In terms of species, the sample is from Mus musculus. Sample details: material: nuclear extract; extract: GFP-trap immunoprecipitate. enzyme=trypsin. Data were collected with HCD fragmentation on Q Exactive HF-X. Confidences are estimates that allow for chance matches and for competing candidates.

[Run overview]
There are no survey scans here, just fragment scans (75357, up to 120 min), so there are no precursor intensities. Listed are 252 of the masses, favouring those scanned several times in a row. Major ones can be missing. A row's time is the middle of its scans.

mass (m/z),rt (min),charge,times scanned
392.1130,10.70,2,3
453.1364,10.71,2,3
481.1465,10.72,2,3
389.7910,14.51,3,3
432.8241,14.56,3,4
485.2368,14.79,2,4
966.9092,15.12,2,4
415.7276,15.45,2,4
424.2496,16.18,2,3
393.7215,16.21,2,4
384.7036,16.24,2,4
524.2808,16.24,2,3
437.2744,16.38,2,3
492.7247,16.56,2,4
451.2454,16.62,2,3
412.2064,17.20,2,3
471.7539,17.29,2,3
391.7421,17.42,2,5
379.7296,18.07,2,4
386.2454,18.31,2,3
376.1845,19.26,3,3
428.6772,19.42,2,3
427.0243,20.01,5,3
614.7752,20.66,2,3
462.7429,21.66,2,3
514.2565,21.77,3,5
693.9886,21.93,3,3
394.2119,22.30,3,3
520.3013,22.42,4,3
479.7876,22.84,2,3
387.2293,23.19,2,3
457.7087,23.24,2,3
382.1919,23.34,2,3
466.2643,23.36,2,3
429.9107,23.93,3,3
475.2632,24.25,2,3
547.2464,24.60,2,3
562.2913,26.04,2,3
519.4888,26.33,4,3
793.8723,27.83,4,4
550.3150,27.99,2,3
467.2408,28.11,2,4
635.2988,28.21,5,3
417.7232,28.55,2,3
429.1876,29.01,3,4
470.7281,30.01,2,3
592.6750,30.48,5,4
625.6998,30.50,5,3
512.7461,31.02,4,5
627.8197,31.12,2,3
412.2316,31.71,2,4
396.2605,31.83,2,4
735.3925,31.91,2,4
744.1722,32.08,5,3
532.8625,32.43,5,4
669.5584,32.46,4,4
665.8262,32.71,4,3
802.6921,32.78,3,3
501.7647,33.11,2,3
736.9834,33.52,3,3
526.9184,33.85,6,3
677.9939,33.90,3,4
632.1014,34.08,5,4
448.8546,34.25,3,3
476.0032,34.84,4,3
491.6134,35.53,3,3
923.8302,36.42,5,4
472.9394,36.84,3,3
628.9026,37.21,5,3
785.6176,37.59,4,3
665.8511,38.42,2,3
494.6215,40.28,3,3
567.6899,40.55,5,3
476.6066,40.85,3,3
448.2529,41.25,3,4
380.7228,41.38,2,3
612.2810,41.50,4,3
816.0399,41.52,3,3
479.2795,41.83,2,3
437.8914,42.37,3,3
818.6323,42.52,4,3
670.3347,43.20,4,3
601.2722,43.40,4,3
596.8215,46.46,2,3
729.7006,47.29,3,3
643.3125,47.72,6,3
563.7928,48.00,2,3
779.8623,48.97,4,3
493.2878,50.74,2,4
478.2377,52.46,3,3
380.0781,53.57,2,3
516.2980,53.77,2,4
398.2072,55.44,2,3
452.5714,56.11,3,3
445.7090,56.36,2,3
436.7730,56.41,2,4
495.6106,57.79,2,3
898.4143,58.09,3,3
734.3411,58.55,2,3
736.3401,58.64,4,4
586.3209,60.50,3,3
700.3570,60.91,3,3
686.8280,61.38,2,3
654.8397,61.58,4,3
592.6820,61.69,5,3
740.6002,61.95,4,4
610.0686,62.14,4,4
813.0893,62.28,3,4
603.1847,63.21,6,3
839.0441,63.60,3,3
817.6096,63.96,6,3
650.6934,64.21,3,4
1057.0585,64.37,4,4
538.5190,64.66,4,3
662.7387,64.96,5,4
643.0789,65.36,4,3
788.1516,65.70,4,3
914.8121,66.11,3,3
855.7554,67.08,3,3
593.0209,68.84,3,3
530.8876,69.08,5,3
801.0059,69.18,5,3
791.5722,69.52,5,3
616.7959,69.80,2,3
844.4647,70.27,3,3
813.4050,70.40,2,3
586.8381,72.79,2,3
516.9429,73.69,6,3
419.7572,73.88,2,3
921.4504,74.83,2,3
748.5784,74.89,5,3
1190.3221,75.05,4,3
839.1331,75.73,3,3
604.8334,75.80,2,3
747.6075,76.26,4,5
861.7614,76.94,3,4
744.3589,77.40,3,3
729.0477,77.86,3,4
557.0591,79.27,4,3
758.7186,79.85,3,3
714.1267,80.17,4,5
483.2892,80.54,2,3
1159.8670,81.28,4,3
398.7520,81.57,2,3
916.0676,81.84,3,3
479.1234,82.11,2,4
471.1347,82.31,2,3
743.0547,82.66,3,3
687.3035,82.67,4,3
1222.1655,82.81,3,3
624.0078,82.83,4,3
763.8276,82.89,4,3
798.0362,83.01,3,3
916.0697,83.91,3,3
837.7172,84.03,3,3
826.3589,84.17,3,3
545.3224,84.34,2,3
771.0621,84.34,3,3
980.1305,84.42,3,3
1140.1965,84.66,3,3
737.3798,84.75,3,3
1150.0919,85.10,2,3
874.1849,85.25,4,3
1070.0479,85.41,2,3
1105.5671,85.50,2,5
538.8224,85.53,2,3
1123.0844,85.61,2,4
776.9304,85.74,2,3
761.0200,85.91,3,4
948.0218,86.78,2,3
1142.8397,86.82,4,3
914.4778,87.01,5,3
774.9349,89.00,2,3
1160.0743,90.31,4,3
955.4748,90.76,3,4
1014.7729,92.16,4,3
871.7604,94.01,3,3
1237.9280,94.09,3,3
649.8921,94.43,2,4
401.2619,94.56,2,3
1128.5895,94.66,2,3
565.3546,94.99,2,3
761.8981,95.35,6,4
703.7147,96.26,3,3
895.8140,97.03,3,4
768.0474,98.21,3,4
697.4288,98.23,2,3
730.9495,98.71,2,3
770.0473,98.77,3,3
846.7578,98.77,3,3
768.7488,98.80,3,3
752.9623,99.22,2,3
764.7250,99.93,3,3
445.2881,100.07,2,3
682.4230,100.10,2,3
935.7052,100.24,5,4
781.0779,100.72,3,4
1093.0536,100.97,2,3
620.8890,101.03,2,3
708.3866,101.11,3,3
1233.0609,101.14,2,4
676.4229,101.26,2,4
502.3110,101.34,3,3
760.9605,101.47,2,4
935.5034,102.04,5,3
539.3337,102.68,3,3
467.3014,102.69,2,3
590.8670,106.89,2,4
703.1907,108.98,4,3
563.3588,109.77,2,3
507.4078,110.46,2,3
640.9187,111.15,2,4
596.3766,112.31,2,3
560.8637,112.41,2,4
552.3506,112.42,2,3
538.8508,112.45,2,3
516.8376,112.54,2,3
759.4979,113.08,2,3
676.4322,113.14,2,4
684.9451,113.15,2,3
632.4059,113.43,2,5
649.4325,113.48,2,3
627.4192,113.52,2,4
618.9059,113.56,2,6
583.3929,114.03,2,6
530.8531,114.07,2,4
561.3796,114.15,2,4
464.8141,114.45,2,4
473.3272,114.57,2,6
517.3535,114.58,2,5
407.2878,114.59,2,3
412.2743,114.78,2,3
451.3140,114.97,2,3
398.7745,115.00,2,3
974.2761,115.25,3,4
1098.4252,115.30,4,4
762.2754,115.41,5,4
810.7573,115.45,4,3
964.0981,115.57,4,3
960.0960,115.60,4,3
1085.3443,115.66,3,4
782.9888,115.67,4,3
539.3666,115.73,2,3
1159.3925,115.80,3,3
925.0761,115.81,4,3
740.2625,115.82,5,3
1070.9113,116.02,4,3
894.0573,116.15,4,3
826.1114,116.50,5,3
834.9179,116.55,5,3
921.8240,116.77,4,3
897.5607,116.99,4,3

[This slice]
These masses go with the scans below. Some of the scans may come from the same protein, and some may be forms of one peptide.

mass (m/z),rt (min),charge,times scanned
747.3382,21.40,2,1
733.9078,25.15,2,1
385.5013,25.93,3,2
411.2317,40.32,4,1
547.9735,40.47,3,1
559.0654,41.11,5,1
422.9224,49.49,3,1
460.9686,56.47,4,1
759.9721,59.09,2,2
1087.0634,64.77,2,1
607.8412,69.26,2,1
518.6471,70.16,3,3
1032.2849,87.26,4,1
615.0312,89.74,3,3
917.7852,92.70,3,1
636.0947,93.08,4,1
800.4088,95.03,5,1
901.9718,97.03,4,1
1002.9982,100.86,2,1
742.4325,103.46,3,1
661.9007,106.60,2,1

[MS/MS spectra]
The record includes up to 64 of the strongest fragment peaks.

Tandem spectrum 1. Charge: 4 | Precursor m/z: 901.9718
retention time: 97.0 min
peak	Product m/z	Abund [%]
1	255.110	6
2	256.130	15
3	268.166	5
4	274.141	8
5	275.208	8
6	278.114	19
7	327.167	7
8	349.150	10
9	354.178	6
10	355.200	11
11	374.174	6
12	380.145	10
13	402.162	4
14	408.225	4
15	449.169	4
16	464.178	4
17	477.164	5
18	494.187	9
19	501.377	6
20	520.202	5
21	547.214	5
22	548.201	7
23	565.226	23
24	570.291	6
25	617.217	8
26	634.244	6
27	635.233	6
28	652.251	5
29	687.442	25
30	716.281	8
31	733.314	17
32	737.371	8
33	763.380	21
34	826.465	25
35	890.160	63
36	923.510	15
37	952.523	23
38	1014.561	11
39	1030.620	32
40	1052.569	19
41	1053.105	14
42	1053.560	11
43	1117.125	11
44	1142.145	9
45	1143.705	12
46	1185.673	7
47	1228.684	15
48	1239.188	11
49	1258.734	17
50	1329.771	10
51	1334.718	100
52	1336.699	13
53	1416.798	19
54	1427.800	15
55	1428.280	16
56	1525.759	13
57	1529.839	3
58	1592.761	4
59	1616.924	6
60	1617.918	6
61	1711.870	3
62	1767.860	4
Fragment ions: 1334.718 y(25)++, 890.160 y(25)+++, 1030.620 y(9), 687.442 y(6), 565.226 b(5), 278.114 int(YN), 1416.798 y(13), 1258.734 y(11), 733.314 b(7)-H2O, 1228.684 y(23)++, 256.130 int(SVS-H2O), 1427.800 y(27)++, 1143.705 y(10), 1329.771 y(12), 380.145 b(3), 349.150 int(YNA), 494.187 b(4), 274.141 int(SVS), 275.208 y(2), 548.201 b(5)-NH3, 1617.918 y(15) isotope, 634.244 b(6)-H2O, 635.233 b(6)-NH3, 1616.924 y(15), 501.377 y(4), 652.251 b(6), 547.214 b(5)-H2O, 477.164 b(4)-NH3, 464.178 int(DYNA)
Assignment: TDYNASVSVPDSSGPERILSISADIETIGEILKK
Estimated confidence: 0.90

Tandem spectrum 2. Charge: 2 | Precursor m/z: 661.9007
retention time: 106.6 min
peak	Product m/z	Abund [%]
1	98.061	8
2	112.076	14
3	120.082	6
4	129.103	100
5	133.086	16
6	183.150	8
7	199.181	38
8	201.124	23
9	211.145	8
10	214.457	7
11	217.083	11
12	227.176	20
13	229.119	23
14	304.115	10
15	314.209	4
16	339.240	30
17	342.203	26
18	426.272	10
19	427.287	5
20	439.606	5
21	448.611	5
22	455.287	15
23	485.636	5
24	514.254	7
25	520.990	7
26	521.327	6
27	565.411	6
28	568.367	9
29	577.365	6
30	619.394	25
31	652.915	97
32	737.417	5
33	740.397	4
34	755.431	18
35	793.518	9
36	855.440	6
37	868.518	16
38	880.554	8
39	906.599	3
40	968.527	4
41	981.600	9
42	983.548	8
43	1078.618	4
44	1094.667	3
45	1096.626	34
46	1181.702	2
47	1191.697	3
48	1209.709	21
Fragment ions: no assignments
Assignment: unknown

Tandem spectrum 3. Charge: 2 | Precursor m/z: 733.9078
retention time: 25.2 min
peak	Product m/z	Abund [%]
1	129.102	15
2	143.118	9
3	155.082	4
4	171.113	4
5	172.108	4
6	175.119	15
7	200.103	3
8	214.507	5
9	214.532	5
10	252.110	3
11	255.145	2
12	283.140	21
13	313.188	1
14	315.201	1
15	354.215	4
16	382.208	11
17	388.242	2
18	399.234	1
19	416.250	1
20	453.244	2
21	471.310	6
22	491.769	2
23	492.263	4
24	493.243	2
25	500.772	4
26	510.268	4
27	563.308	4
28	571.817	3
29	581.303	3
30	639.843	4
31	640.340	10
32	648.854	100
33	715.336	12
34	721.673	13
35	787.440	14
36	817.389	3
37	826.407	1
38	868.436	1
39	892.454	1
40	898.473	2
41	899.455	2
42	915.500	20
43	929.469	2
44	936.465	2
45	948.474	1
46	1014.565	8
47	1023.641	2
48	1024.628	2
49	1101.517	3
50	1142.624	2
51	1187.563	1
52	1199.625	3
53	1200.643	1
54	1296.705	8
Fragment ions: 648.854 y(13)++, 283.140 int(PGQ), 915.500 y(9), 175.119 y(1), 787.440 y(8), 382.208 int(VPGQ), 640.340 y(13)-NH3++, 143.118 a(2), 1014.565 y(10), 1296.705 y(13), 471.310 y(4), 172.108 int(QA-CO), 639.843 y(13)-H2O++, 510.268 int(PGQVQ), 171.113 b(2), 155.082 int(PG), 563.308 y(11)-NH3++, 200.103 int(QA), 581.303 int(PGQVQA), 571.817 y(11)++, 898.473 y(9)-NH3, 1142.624 y(11), 453.244 b(5)
Assignment: AVPGQVQASGTPAKR
Estimated confidence: 0.99

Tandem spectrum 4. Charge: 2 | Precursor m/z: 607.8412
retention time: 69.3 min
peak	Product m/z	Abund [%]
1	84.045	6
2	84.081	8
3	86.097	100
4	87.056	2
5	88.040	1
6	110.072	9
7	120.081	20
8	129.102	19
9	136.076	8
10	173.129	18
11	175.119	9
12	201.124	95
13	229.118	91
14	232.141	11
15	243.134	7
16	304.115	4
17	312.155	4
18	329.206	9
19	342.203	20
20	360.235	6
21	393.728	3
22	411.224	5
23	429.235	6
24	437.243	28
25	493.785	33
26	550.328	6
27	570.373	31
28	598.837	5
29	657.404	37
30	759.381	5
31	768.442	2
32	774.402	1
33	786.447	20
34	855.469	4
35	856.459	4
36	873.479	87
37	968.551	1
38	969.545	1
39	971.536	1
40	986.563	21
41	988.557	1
Fragment ions: 86.097 L/I immonium, 201.124 a(2), 229.118 b(2), 873.479 y(8), 657.404 y(6), 493.785 y(9)++, 570.373 y(5), 437.243 y(8)++, 986.563 y(9), 342.203 b(3), 786.447 y(7), 232.141 y(2), 329.206 y(6)++, 175.119 y(1), 84.081 K-NH3 immonium, 429.235 b(4), 84.045 E-H2O immonium, 360.235 y(3), 550.328 y(10)++, 598.837 p-H2O++, 411.224 b(4)-H2O, 856.459 y(8)-NH3, 855.469 y(8)-H2O, 304.115 int(SES), 393.728 y(7)++, 768.442 y(7)-H2O, 88.040 a(1), 969.545 y(9)-NH3, 968.551 y(9)-H2O
Assignment: DLISESPIKGR
Estimated confidence: 0.99

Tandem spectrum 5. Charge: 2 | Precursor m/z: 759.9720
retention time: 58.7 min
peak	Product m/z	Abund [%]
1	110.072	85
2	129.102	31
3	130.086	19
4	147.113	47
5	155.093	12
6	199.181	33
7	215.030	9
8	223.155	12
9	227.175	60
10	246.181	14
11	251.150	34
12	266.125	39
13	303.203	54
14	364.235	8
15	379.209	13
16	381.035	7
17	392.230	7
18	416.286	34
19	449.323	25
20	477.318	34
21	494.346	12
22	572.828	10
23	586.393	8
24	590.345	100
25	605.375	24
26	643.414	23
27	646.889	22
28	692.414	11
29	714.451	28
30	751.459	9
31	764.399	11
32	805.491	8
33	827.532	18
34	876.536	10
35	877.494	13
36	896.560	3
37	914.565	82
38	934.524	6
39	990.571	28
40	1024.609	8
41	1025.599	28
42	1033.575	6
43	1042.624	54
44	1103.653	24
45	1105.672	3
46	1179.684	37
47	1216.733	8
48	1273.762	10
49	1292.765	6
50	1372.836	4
Fragment ions: 590.345 y(12)++, 110.072 H immonium, 914.565 y(10), 227.175 b(2), 1042.624 y(11), 303.203 y(3), 147.113 y(1), 266.125 int(HQ), 1179.684 y(12), 416.286 y(4), 251.150 int(IH), 477.318 b(4), 199.181 a(2), 129.102 y(1)-H2O, 990.571 b(10), 714.451 y(8), 1025.599 y(11)-NH3, 449.323 a(4), 605.375 b(5), 1103.653 b(11), 643.414 y(7), 646.889 y(13)++, 130.086 y(1)-NH3, 827.532 y(9), 246.181 y(2), 379.209 int(IHQ), 223.155 int(IH-CO), 692.414 b(6), 1273.762 b(13), 876.536 b(8), 751.459 p-NH3++, 1024.609 y(11)-H2O, 1216.733 b(12), 586.393 y(6), 364.235 int(LIH), 805.491 b(7), 1292.765 y(13), 1372.836 b(14), 896.560 y(10)-H2O
Assignment: LLIHQSLAGGIIGVK
Estimated confidence: 0.99

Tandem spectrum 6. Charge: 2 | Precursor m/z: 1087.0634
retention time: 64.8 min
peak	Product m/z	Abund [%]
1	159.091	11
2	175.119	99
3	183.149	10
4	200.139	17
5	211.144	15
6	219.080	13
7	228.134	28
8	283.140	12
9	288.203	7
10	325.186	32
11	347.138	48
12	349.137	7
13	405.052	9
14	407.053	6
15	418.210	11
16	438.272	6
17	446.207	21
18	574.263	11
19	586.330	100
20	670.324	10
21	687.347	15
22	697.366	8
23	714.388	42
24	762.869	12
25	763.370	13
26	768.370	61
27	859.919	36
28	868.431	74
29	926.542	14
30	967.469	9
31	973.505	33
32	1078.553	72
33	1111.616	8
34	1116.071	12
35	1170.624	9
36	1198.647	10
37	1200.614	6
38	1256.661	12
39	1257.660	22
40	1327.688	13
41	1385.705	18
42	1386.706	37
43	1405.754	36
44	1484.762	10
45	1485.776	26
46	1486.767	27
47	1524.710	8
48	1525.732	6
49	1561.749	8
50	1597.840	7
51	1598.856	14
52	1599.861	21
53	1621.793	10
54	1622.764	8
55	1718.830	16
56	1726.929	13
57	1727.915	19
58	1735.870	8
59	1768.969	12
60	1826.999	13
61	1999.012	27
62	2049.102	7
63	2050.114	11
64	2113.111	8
Fragment ions: 175.119 y(1), 868.431 y(16)++, 1078.553 p-NH3++, 768.370 y(6), 1405.754 b(14), 859.919 y(16)-NH3++, 973.505 y(18)++, 325.186 b(3), 228.134 b(2), 1999.012 b(19), 200.139 a(2), 1718.830 y(16)-NH3, 211.144 int(LP), 763.370 y(14)-NH3++ isotope, 762.869 y(14)-NH3++, 183.149 int(LP-CO), 1621.793 y(15)-NH3, 1735.870 y(16), 438.272 b(4)
Assignment: NLPLPPPPPPRGGDLMAYDR
Estimated confidence: 0.90

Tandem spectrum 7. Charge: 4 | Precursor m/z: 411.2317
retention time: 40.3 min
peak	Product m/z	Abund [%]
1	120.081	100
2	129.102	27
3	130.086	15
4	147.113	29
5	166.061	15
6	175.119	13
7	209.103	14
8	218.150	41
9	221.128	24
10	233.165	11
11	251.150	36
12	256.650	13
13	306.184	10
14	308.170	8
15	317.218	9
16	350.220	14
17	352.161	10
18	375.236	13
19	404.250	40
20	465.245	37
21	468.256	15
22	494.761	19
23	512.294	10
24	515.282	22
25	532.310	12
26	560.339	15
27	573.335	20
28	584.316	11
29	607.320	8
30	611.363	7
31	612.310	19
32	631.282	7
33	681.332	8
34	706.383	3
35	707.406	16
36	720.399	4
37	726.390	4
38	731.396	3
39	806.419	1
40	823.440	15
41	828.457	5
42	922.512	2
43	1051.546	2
Fragment ions: 823.440 y(7), 256.650 y(4)++, 175.119 y(1), 375.236 y(3), 306.184 y(5)++, 512.294 y(4), 308.170 y(8)+++, 611.363 y(5), 726.390 y(6), 720.399 b(7), 706.383 y(13)-H2O++, 922.512 y(8), 1051.546 y(9), 806.419 y(7)-NH3
Assignment: IVAHAVEVPDVHTVR
Estimated confidence: 0.90

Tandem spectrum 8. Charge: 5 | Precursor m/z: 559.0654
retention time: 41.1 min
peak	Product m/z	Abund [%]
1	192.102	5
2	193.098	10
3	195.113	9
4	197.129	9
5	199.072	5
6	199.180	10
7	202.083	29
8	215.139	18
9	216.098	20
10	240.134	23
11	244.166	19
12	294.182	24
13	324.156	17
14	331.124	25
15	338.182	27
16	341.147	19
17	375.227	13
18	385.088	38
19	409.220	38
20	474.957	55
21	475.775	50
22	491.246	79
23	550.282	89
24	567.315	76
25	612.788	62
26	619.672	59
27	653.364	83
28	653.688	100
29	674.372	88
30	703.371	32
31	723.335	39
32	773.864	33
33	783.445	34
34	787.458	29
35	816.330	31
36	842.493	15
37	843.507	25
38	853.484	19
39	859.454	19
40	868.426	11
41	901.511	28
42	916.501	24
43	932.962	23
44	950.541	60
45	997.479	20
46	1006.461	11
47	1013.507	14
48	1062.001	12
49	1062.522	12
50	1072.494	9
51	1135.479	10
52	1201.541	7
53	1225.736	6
Fragment ions: 409.220 y(3), 338.182 y(2), 932.962 b(15)++, 997.479 b(16)++, 1062.001 b(17)++
Assignment: KRPYNSIYETREPTEEEMEAYR
Estimated confidence: 0.90

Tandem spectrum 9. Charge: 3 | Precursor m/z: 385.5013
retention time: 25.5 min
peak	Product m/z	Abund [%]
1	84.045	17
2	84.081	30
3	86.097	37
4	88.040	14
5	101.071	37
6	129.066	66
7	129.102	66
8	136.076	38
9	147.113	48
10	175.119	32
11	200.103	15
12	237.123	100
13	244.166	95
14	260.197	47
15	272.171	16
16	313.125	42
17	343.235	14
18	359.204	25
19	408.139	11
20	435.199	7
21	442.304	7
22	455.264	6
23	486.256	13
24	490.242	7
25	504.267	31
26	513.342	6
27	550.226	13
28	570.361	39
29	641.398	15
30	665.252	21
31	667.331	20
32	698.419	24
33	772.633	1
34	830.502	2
Fragment ions: 136.076 Y immonium, 175.119 y(1), 359.204 y(3), 665.252 b(5), 272.171 y(2), 88.040 D immonium, 550.226 b(4), 490.242 y(4), 435.199 b(3)
Assignment: RDYDDMSPR
Estimated confidence: 0.99
Probably co-isolated: AGAGAVVPK (2+, m/z 385.23): 129.066 b(2), 147.113 y(1), 200.103 b(3), 244.166 y(2), 343.235 y(3), 442.304 y(4), 513.342 y(5), 570.361 y(6), 641.398 y(7), 698.419 y(8)

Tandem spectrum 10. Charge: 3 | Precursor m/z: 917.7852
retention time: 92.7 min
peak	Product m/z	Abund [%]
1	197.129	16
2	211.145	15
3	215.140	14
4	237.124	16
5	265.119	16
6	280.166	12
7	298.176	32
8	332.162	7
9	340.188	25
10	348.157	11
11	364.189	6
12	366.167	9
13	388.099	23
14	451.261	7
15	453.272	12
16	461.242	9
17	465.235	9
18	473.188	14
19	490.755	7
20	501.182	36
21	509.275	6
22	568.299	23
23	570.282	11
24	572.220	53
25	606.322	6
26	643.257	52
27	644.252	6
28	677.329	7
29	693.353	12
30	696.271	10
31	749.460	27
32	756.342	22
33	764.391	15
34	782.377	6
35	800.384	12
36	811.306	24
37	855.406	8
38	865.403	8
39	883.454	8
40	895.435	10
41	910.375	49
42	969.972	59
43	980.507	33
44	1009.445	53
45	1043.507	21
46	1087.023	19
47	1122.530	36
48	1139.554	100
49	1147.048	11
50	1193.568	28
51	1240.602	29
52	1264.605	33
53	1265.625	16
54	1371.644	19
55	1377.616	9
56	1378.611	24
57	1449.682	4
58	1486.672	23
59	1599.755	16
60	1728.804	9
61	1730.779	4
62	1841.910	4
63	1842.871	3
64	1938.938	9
Fragment ions: 1139.554 y(10), 969.972 y(17)++, 1122.530 y(10)-NH3, 298.176 b(3)-H2O, 1240.602 y(11), 340.188 int(PLE), 1486.672 y(13), 568.299 int(PLELD), 1043.507 y(18)++, 1087.023 y(19)++, 1371.644 y(12), 1599.755 y(14), 197.129 b(2)-H2O, 764.391 y(7), 215.140 b(2), 800.384 y(14)++, 453.272 int(PLEL), 693.353 y(6), 570.282 y(10)++, 348.157 int(TTY-H2O), 895.435 y(8), 366.167 int(TTY), 465.235 int(TTYV), 461.242 b(4)-H2O, 1728.804 y(15), 1938.938 y(17), 332.162 int(SFP), 364.189 int(TYV), 606.322 y(5)
Assignment: ITTYVSFPLELDMTPFMASSKESR with an M+1 precursor
Estimated confidence: 0.99

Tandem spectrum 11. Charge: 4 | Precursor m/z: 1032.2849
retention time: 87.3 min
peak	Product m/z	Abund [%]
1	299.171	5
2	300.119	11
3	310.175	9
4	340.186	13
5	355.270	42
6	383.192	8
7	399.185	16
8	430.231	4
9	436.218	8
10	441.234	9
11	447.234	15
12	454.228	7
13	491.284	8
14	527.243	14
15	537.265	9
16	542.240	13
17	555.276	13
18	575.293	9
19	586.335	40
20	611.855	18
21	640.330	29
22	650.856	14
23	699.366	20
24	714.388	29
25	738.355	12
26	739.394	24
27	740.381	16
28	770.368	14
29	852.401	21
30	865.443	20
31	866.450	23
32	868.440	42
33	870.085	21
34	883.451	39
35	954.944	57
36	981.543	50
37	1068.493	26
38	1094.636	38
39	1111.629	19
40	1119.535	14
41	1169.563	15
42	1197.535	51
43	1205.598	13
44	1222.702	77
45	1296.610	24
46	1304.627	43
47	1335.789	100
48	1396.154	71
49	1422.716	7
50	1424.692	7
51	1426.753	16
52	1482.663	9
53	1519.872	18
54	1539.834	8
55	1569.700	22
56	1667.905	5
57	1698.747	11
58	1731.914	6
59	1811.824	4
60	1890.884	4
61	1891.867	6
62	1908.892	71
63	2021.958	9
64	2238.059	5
Fragment ions: 1335.789 b(12), 1222.702 b(11), 1396.154 y(25)++, 1908.892 y(16), 954.944 y(16)++, 1197.535 y(9), 355.270 b(3), 1094.636 b(10), 1068.493 y(8), 1296.610 y(10), 1569.700 y(13), 852.401 y(6), 1519.872 b(14), 611.855 b(11)++, 447.234 y(3), 1169.563 y(20)++, 340.186 int(PLE), 555.276 int(PSPTAT), 738.355 y(5), 1698.747 y(14), 1482.663 y(12), 2021.958 y(17), 310.175 y(2), 441.234 int(PTLE), 575.293 y(4), 383.192 int(PSPT), 491.284 b(9)++, 454.228 int(PSPTA), 1891.867 y(16)-NH3, 299.171 int(GLQ), 1811.824 y(15), 430.231 int(TSQL), 1890.884 y(16)-H2O
Assignment: KIIPTLEEGLQLPSPTATSQLPLESDAVECLNYQHYK
Estimated confidence: 0.99

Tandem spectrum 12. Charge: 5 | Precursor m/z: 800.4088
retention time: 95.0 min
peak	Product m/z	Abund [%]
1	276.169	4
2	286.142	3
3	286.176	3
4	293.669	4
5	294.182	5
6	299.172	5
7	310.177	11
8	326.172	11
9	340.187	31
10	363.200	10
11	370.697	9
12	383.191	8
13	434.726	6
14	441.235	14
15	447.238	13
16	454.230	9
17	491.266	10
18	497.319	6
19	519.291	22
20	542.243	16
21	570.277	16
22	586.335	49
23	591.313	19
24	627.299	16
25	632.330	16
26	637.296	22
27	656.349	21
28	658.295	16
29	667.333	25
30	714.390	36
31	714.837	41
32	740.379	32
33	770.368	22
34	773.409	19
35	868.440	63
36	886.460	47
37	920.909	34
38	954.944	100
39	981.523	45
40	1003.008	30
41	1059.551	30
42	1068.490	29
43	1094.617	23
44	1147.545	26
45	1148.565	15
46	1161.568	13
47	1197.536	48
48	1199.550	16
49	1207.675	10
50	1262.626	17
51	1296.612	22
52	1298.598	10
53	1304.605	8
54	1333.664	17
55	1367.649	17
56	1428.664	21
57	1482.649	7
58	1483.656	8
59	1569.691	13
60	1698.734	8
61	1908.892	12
Against scan 11, the neutral mass is about 128.10 Da lighter. Shared peaks include that scan's y(8), y(9), y(10), y(12), y(13), y(14), y(16) and y(16)++. Moved by the same mass: scan 11's b(11) to 1094.617 (b(10) here), b(12) to 1207.675 (b(11) here).
Fragment ions: 954.944 y(16)++, 1197.536 y(9), 340.187 int(PLE), 1068.490 y(8), 1094.617 b(10), 1296.612 y(10), 1367.649 y(11), 542.243 int(PLESD), 627.299 int(PTLEEG), 570.277 int(PTLEE), 441.235 int(PTLE), 1569.691 y(13), 447.238 y(3), 1908.892 y(16), 310.177 y(2), 1207.675 b(11), 454.230 int(PSPTA), 1698.734 y(14), 1483.656 y(12) isotope, 383.191 int(PSPT), 1482.649 y(12), 299.172 int(GLQ), 286.142 int(SPT)
Assignment: IIPTLEEGLQLPSPTATSQLPLESDAVECLNYQHYK
Estimated confidence: 0.85
Close rivals: something unlisted, 0.15
Probably co-isolated: KDWGWKHDFDLPELVATMLNFHGVSTR (4+, m/z 800.65): 276.169 y(2), 363.200 y(3), 519.291 y(5), 656.349 y(6), 1262.626 y(11), 1333.664 y(12), 1428.664 b(11)

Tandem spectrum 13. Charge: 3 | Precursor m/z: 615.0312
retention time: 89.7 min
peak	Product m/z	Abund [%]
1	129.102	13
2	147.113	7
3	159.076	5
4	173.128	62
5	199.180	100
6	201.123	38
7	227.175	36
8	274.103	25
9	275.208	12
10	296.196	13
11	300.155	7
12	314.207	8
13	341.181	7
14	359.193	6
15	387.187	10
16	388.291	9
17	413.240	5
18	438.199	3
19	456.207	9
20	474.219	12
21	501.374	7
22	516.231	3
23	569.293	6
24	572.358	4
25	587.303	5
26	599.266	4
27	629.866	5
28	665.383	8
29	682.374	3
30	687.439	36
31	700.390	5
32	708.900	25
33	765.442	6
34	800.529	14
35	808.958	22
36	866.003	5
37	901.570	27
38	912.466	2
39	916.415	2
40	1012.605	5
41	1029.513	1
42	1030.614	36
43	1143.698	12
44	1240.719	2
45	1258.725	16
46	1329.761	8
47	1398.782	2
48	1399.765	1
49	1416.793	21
Relative to scan 1, the neutral mass is about 1761.79 Da lighter. Recurring here: that scan's y(2), y(4), y(6), y(9), y(10), y(11), y(12) and y(13).
Fragment ions: 199.180 a(2), 173.128 int(LS-CO), 201.123 int(LS), 687.439 y(6), 227.175 b(2), 1030.614 y(9), 901.570 y(8), 708.900 y(13)++, 274.103 int(SAD), 808.958 y(15)++, 1416.793 y(13), 1258.725 y(11), 800.529 y(7), 129.102 y(1)-H2O, 296.196 b(3)-H2O, 1143.698 y(10), 275.208 y(2), 387.187 int(ISAD), 388.291 y(3), 1329.761 y(12), 314.207 b(3), 665.383 y(12)++, 501.374 y(4), 147.113 y(1), 300.155 int(ADI), 359.193 int(SISA), 765.442 y(14)++, 1012.605 y(9)-H2O, 159.076 int(SA), 629.866 y(11)++, 700.390 b(7), 413.240 int(IGEI), 572.358 y(10)++, 682.374 b(7)-H2O, 1398.782 y(13)-H2O, 1240.719 y(11)-H2O, 1399.765 y(13)-NH3
Assignment: ILSISADIETIGEILKK
Estimated confidence: 0.99

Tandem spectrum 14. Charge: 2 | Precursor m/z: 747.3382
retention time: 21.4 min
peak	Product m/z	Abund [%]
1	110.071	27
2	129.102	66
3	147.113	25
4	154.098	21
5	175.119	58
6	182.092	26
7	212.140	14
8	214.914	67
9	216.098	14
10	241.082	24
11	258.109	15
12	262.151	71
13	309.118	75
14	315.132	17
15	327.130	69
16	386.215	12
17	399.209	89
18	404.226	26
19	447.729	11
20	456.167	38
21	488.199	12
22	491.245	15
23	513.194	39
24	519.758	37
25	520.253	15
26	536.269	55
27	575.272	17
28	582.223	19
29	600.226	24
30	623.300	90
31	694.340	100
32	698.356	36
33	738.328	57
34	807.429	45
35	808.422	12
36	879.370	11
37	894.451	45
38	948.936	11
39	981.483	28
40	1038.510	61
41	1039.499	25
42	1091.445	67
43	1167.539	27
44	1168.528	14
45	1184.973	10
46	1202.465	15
Fragment ions: 694.340 y(6), 623.300 y(5), 399.209 y(3), 309.118 b(3)-H2O, 262.151 y(2), 327.130 b(3), 1038.510 y(10), 175.119 y(1), 738.328 p-H2O++, 536.269 y(4), 807.429 y(7), 894.451 y(8), 513.194 b(5), 456.167 b(4), 519.758 y(10)++, 981.483 y(9), 110.071 H immonium, 1167.539 y(11), 600.226 b(6), 582.223 b(6)-H2O, 315.132 int(QEG), 575.272 y(11)-H2O++, 491.245 y(9)++, 258.109 int(QE), 216.098 int(SQ), 447.729 y(8)++
Assignment: [Gln->pyro-Glu]-QSQEGSSLASHHSR
Estimated confidence: 0.99

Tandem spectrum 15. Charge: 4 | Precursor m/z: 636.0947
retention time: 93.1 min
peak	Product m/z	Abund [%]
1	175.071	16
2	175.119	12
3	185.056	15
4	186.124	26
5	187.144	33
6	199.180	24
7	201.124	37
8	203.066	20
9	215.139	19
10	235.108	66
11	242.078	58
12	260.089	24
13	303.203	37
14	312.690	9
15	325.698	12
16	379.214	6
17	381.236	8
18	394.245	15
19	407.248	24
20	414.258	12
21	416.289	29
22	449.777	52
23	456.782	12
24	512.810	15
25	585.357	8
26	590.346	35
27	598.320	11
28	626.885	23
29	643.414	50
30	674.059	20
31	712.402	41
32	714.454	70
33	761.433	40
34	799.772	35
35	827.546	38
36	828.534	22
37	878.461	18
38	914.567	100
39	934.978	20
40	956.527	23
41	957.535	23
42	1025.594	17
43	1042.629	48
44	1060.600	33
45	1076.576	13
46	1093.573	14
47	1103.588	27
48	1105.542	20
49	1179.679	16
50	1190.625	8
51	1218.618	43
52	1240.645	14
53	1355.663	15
Compared with scan 5, the neutral mass is about 1022.42 Da heavier. The peaks in common include that scan's y(4), y(7), y(8), y(9), y(10), y(11), y(12) and y(12)++.
Fragment ions: 914.567 y(10), 714.454 y(8), 242.078 b(3)-H2O, 643.414 y(7), 1042.629 y(11), 712.402 y(20)+++, 761.433 y(21)+++, 827.546 y(9), 201.124 int(SL), 303.203 y(3), 590.346 y(12)++, 799.772 y(22)+++, 416.289 y(4), 260.089 b(3), 674.059 y(19)+++, 203.066 int(SD), 1025.594 y(11)-NH3, 175.071 int(SD-CO), 1179.679 y(12), 185.056 int(SD-H2O), 512.810 y(11)-H2O++, 1190.625 y(22)-NH3++
Assignment: GSDFDCELRLLIHQSLAGGIIGVK
Estimated confidence: 0.99

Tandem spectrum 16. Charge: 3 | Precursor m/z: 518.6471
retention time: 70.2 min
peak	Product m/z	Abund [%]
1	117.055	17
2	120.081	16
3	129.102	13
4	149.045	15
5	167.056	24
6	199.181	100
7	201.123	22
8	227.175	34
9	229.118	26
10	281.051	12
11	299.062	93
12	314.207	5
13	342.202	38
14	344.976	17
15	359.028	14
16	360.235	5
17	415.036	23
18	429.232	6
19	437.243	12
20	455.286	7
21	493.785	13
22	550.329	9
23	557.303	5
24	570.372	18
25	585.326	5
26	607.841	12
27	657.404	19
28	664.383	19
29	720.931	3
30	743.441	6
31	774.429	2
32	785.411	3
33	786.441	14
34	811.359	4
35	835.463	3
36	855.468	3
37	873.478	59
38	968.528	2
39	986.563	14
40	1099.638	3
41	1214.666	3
Compared with scan 4, this peptide measures about 339.25 Da heavier. Recurring here: scan 4's y(5), y(6), y(7), y(8), y(8)++, y(9), y(9)++ and y(10)++.
Fragment ions: 199.181 a(2), 873.478 y(8), 342.202 int(ILD), 227.175 b(2), 229.118 int(LD), 201.123 int(IS), 657.404 y(6), 664.383 y(12)++, 570.372 y(5), 786.441 y(7), 986.563 y(9), 493.785 y(9)++, 437.243 y(8)++, 607.841 y(11)++, 550.329 y(10)++, 455.286 b(4), 429.232 int(DLIS), 314.207 int(LIS), 360.235 y(3), 855.468 y(8)-H2O, 1214.666 y(11), 1099.638 y(10), 720.931 y(13)++
Assignment: IILDLISESPIKGR
Estimated confidence: 0.99

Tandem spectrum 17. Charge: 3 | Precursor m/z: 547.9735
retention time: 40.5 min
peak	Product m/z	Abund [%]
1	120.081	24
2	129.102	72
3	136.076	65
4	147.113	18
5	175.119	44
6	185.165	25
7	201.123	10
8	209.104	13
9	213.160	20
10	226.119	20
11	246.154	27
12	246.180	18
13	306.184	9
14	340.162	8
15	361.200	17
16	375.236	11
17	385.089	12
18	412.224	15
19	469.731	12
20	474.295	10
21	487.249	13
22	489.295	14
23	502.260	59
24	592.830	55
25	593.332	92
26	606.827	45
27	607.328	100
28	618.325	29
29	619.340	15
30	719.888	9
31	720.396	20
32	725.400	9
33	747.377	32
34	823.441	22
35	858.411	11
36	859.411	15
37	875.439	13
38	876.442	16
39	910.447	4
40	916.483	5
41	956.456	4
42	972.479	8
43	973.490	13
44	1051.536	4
Same neutral mass as scan 7, in a different charge state and at about the same time. Recurring here: scan 7's b(7), y(1), y(3), y(5)++ and y(7).
Fragment ions: 175.119 y(1), 185.165 a(2), 823.441 y(7), 720.396 b(7), 213.160 b(2), 412.224 y(7)++, 375.236 y(3), 306.184 y(5)++, 725.400 b(14)-H2O++
Assignment: IVAHAVEVPDVHTVR
Estimated confidence: 0.99

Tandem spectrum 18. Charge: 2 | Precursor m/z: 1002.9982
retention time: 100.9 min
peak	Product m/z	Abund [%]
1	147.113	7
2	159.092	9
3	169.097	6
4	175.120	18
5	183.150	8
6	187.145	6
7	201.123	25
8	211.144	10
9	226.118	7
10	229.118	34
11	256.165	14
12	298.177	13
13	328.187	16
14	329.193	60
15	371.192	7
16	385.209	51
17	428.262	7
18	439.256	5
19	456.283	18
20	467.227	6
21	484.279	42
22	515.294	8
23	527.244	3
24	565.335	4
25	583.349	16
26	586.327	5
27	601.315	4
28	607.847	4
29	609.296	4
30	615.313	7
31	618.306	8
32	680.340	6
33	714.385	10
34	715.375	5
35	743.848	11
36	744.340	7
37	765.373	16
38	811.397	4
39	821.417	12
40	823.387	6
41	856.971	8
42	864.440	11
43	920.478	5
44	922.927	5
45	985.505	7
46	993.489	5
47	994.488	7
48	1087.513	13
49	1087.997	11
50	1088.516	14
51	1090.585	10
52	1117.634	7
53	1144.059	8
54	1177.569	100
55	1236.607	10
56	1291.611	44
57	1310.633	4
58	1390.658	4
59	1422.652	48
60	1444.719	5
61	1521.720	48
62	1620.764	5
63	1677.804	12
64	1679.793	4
Fragment ions: 1177.569 y(11), 329.193 y(3), 385.209 b(4), 1521.720 y(14), 1422.652 y(13), 1291.611 y(12), 484.279 b(5), 229.118 b(2), 201.123 a(2), 456.283 a(5), 175.120 y(1), 765.373 y(7), 583.349 b(6), 328.187 b(3), 256.165 int(VGV), 1677.804 y(16), 864.440 y(8), 714.385 b(7), 618.306 y(6), 515.294 y(5), 428.262 y(4), 994.488 p-NH3++, 993.489 y(9), 811.397 b(8)-NH3, 565.335 b(6)-H2O
Assignment: DLVGVVMNPSEVFCSVPGR
Estimated confidence: 0.99

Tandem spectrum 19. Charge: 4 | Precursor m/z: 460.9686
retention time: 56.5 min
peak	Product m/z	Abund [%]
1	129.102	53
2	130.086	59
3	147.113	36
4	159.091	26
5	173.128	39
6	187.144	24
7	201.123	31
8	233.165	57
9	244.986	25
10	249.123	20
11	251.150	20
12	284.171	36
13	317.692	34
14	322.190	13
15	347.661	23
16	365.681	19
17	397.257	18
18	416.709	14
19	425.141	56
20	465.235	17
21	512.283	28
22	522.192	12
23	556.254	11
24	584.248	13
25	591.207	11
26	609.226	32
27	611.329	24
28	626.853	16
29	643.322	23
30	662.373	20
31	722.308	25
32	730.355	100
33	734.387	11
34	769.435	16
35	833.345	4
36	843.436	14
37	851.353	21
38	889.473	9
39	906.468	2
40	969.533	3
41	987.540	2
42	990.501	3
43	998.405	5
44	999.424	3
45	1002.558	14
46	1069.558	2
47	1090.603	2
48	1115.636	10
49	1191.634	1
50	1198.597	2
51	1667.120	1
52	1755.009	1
Fragment ions: 730.355 y(6), 130.086 y(1)-NH3, 425.141 int(HDGD), 129.102 y(1)-H2O, 173.128 int(IS-CO), 284.171 y(2), 147.113 y(1), 609.226 b(6), 201.123 int(IS), 512.283 y(4), 722.308 b(7), 643.322 y(5), 851.353 b(8), 251.150 int(LH), 365.681 y(6)++, 397.257 y(3), 843.436 y(7), 522.192 int(PHDGD), 556.254 b(10)++, 833.345 b(8)-H2O, 990.501 y(8)
Assignment: SPHDGDLEFISMDLHK
Estimated confidence: 0.99

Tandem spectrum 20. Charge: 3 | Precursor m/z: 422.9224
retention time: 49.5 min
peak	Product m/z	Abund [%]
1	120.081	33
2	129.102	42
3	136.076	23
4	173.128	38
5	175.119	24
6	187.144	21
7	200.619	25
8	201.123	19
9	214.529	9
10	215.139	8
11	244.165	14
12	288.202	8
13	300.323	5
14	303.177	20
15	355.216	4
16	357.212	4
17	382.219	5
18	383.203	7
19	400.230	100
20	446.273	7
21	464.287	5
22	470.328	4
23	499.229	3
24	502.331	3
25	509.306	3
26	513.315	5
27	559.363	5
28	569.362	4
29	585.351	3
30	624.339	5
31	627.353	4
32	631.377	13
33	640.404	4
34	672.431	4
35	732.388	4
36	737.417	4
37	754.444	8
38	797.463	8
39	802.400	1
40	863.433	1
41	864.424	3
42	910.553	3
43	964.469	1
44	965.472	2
Fragment ions: 400.230 y(4), 200.619 y(4)++, 175.119 y(1), 303.177 y(3), 201.123 a(2), 797.463 y(8), 754.444 b(7), 383.203 y(4)-NH3, 382.219 y(4)-H2O, 513.315 y(5), 640.404 b(6), 627.353 y(6), 357.212 b(3), 737.417 b(7)-NH3, 509.306 b(5)-H2O, 910.553 y(9)
Assignment: LDKIGLNLPAGR
Estimated confidence: 0.99

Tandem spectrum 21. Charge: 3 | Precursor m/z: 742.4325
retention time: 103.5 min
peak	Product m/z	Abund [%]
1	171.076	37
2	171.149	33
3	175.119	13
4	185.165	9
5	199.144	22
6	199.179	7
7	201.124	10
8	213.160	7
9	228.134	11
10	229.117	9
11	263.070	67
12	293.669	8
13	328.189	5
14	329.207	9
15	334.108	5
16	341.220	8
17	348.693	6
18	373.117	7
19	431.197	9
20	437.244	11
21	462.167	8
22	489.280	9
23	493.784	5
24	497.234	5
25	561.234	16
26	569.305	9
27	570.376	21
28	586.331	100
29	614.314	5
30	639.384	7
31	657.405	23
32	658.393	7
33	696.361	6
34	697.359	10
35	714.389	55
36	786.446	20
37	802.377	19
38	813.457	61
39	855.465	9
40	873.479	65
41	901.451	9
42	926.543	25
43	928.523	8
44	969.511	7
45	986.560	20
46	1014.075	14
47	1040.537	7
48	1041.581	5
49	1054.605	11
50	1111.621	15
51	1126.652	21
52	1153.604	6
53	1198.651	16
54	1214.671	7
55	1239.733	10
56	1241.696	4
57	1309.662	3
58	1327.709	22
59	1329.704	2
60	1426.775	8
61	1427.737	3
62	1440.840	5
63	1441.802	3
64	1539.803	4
Against scan 16, this peptide measures about 671.36 Da heavier. The peaks in common include scan 16's y(5), y(6), y(7), y(8), y(8)++, y(9), y(9)++ and y(11). Moved by the same mass: that scan's b(4) to 1126.652 (b(10) here).
Fragment ions: 873.479 y(8), 171.149 a(2), 657.405 y(6), 199.144 b(2), 570.376 y(5), 1126.652 b(10), 986.560 y(9), 786.446 y(7), 1014.075 y(18)++, 175.119 y(1), 437.244 y(8)++, 1054.605 y(19)-H2O++, 1239.733 b(11), 431.197 b(4), 855.465 y(8)-H2O, 329.207 y(6)++, 639.384 y(6)-H2O, 1214.671 y(11), 493.784 y(9)++, 1440.840 y(13), 328.189 b(3)
Assignment: VVECIKIILDLISESPIKGR
Estimated confidence: 0.90

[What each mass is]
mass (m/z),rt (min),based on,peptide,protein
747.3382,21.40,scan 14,[Gln->pyro-Glu]-QSQEGSSLASHHSR,Tfap2c
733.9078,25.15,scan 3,AVPGQVQASGTPAKR,Rps19bp1
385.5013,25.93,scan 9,RDYDDMSPR,Hnrnpk
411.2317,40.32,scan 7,IVAHAVEVPDVHTVR,Cdca5
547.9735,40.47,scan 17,IVAHAVEVPDVHTVR,Cdca5
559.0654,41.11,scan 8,KRPYNSIYETREPTEEEMEAYR,Slu7
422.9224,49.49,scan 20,LDKIGLNLPAGR,Tfap2c (or a close relative)
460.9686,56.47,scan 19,SPHDGDLEFISMDLHK,Vrk3
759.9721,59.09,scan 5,LLIHQSLAGGIIGVK,Hnrnpk
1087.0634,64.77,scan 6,NLPLPPPPPPRGGDLMAYDR,Hnrnpk
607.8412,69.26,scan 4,DLISESPIKGR,Hnrnpk
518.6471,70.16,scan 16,IILDLISESPIKGR,Hnrnpk
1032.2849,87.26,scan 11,KIIPTLEEGLQLPSPTATSQLPLESDAVECLNYQHYK,Hnrnpk
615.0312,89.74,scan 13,ILSISADIETIGEILKK,Hnrnpk
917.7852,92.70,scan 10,ITTYVSFPLELDMTPFMASSKESR with an M+1 precursor,Usp22
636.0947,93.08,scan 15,GSDFDCELRLLIHQSLAGGIIGVK,Hnrnpk
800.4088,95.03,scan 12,IIPTLEEGLQLPSPTATSQLPLESDAVECLNYQHYK,Hnrnpk
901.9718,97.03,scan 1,TDYNASVSVPDSSGPERILSISADIETIGEILKK,Hnrnpk
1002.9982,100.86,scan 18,DLVGVVMNPSEVFCSVPGR,Tfap2c
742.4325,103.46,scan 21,VVECIKIILDLISESPIKGR,Hnrnpk
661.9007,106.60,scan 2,unknown,-

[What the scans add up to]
- Scans 1, 4, 5, 6, 9, 11, 12, 13, 15, 16 and 21: 11 peptides of Heterogeneous nuclear ribonucleoprotein K (Hnrnpk, P61979). These scans cover residues 70-163, 202-221, 278-286 and 306-325 of its 463 residues.
- Scans 14, 18 and 20: 3 peptides of Transcription factor AP-2 gamma (Tfap2c, Q61312). These scans cover residues 107-120, 211-229 and 281-292 of its 449 residues. 1 of the peptides could also come from a close relative.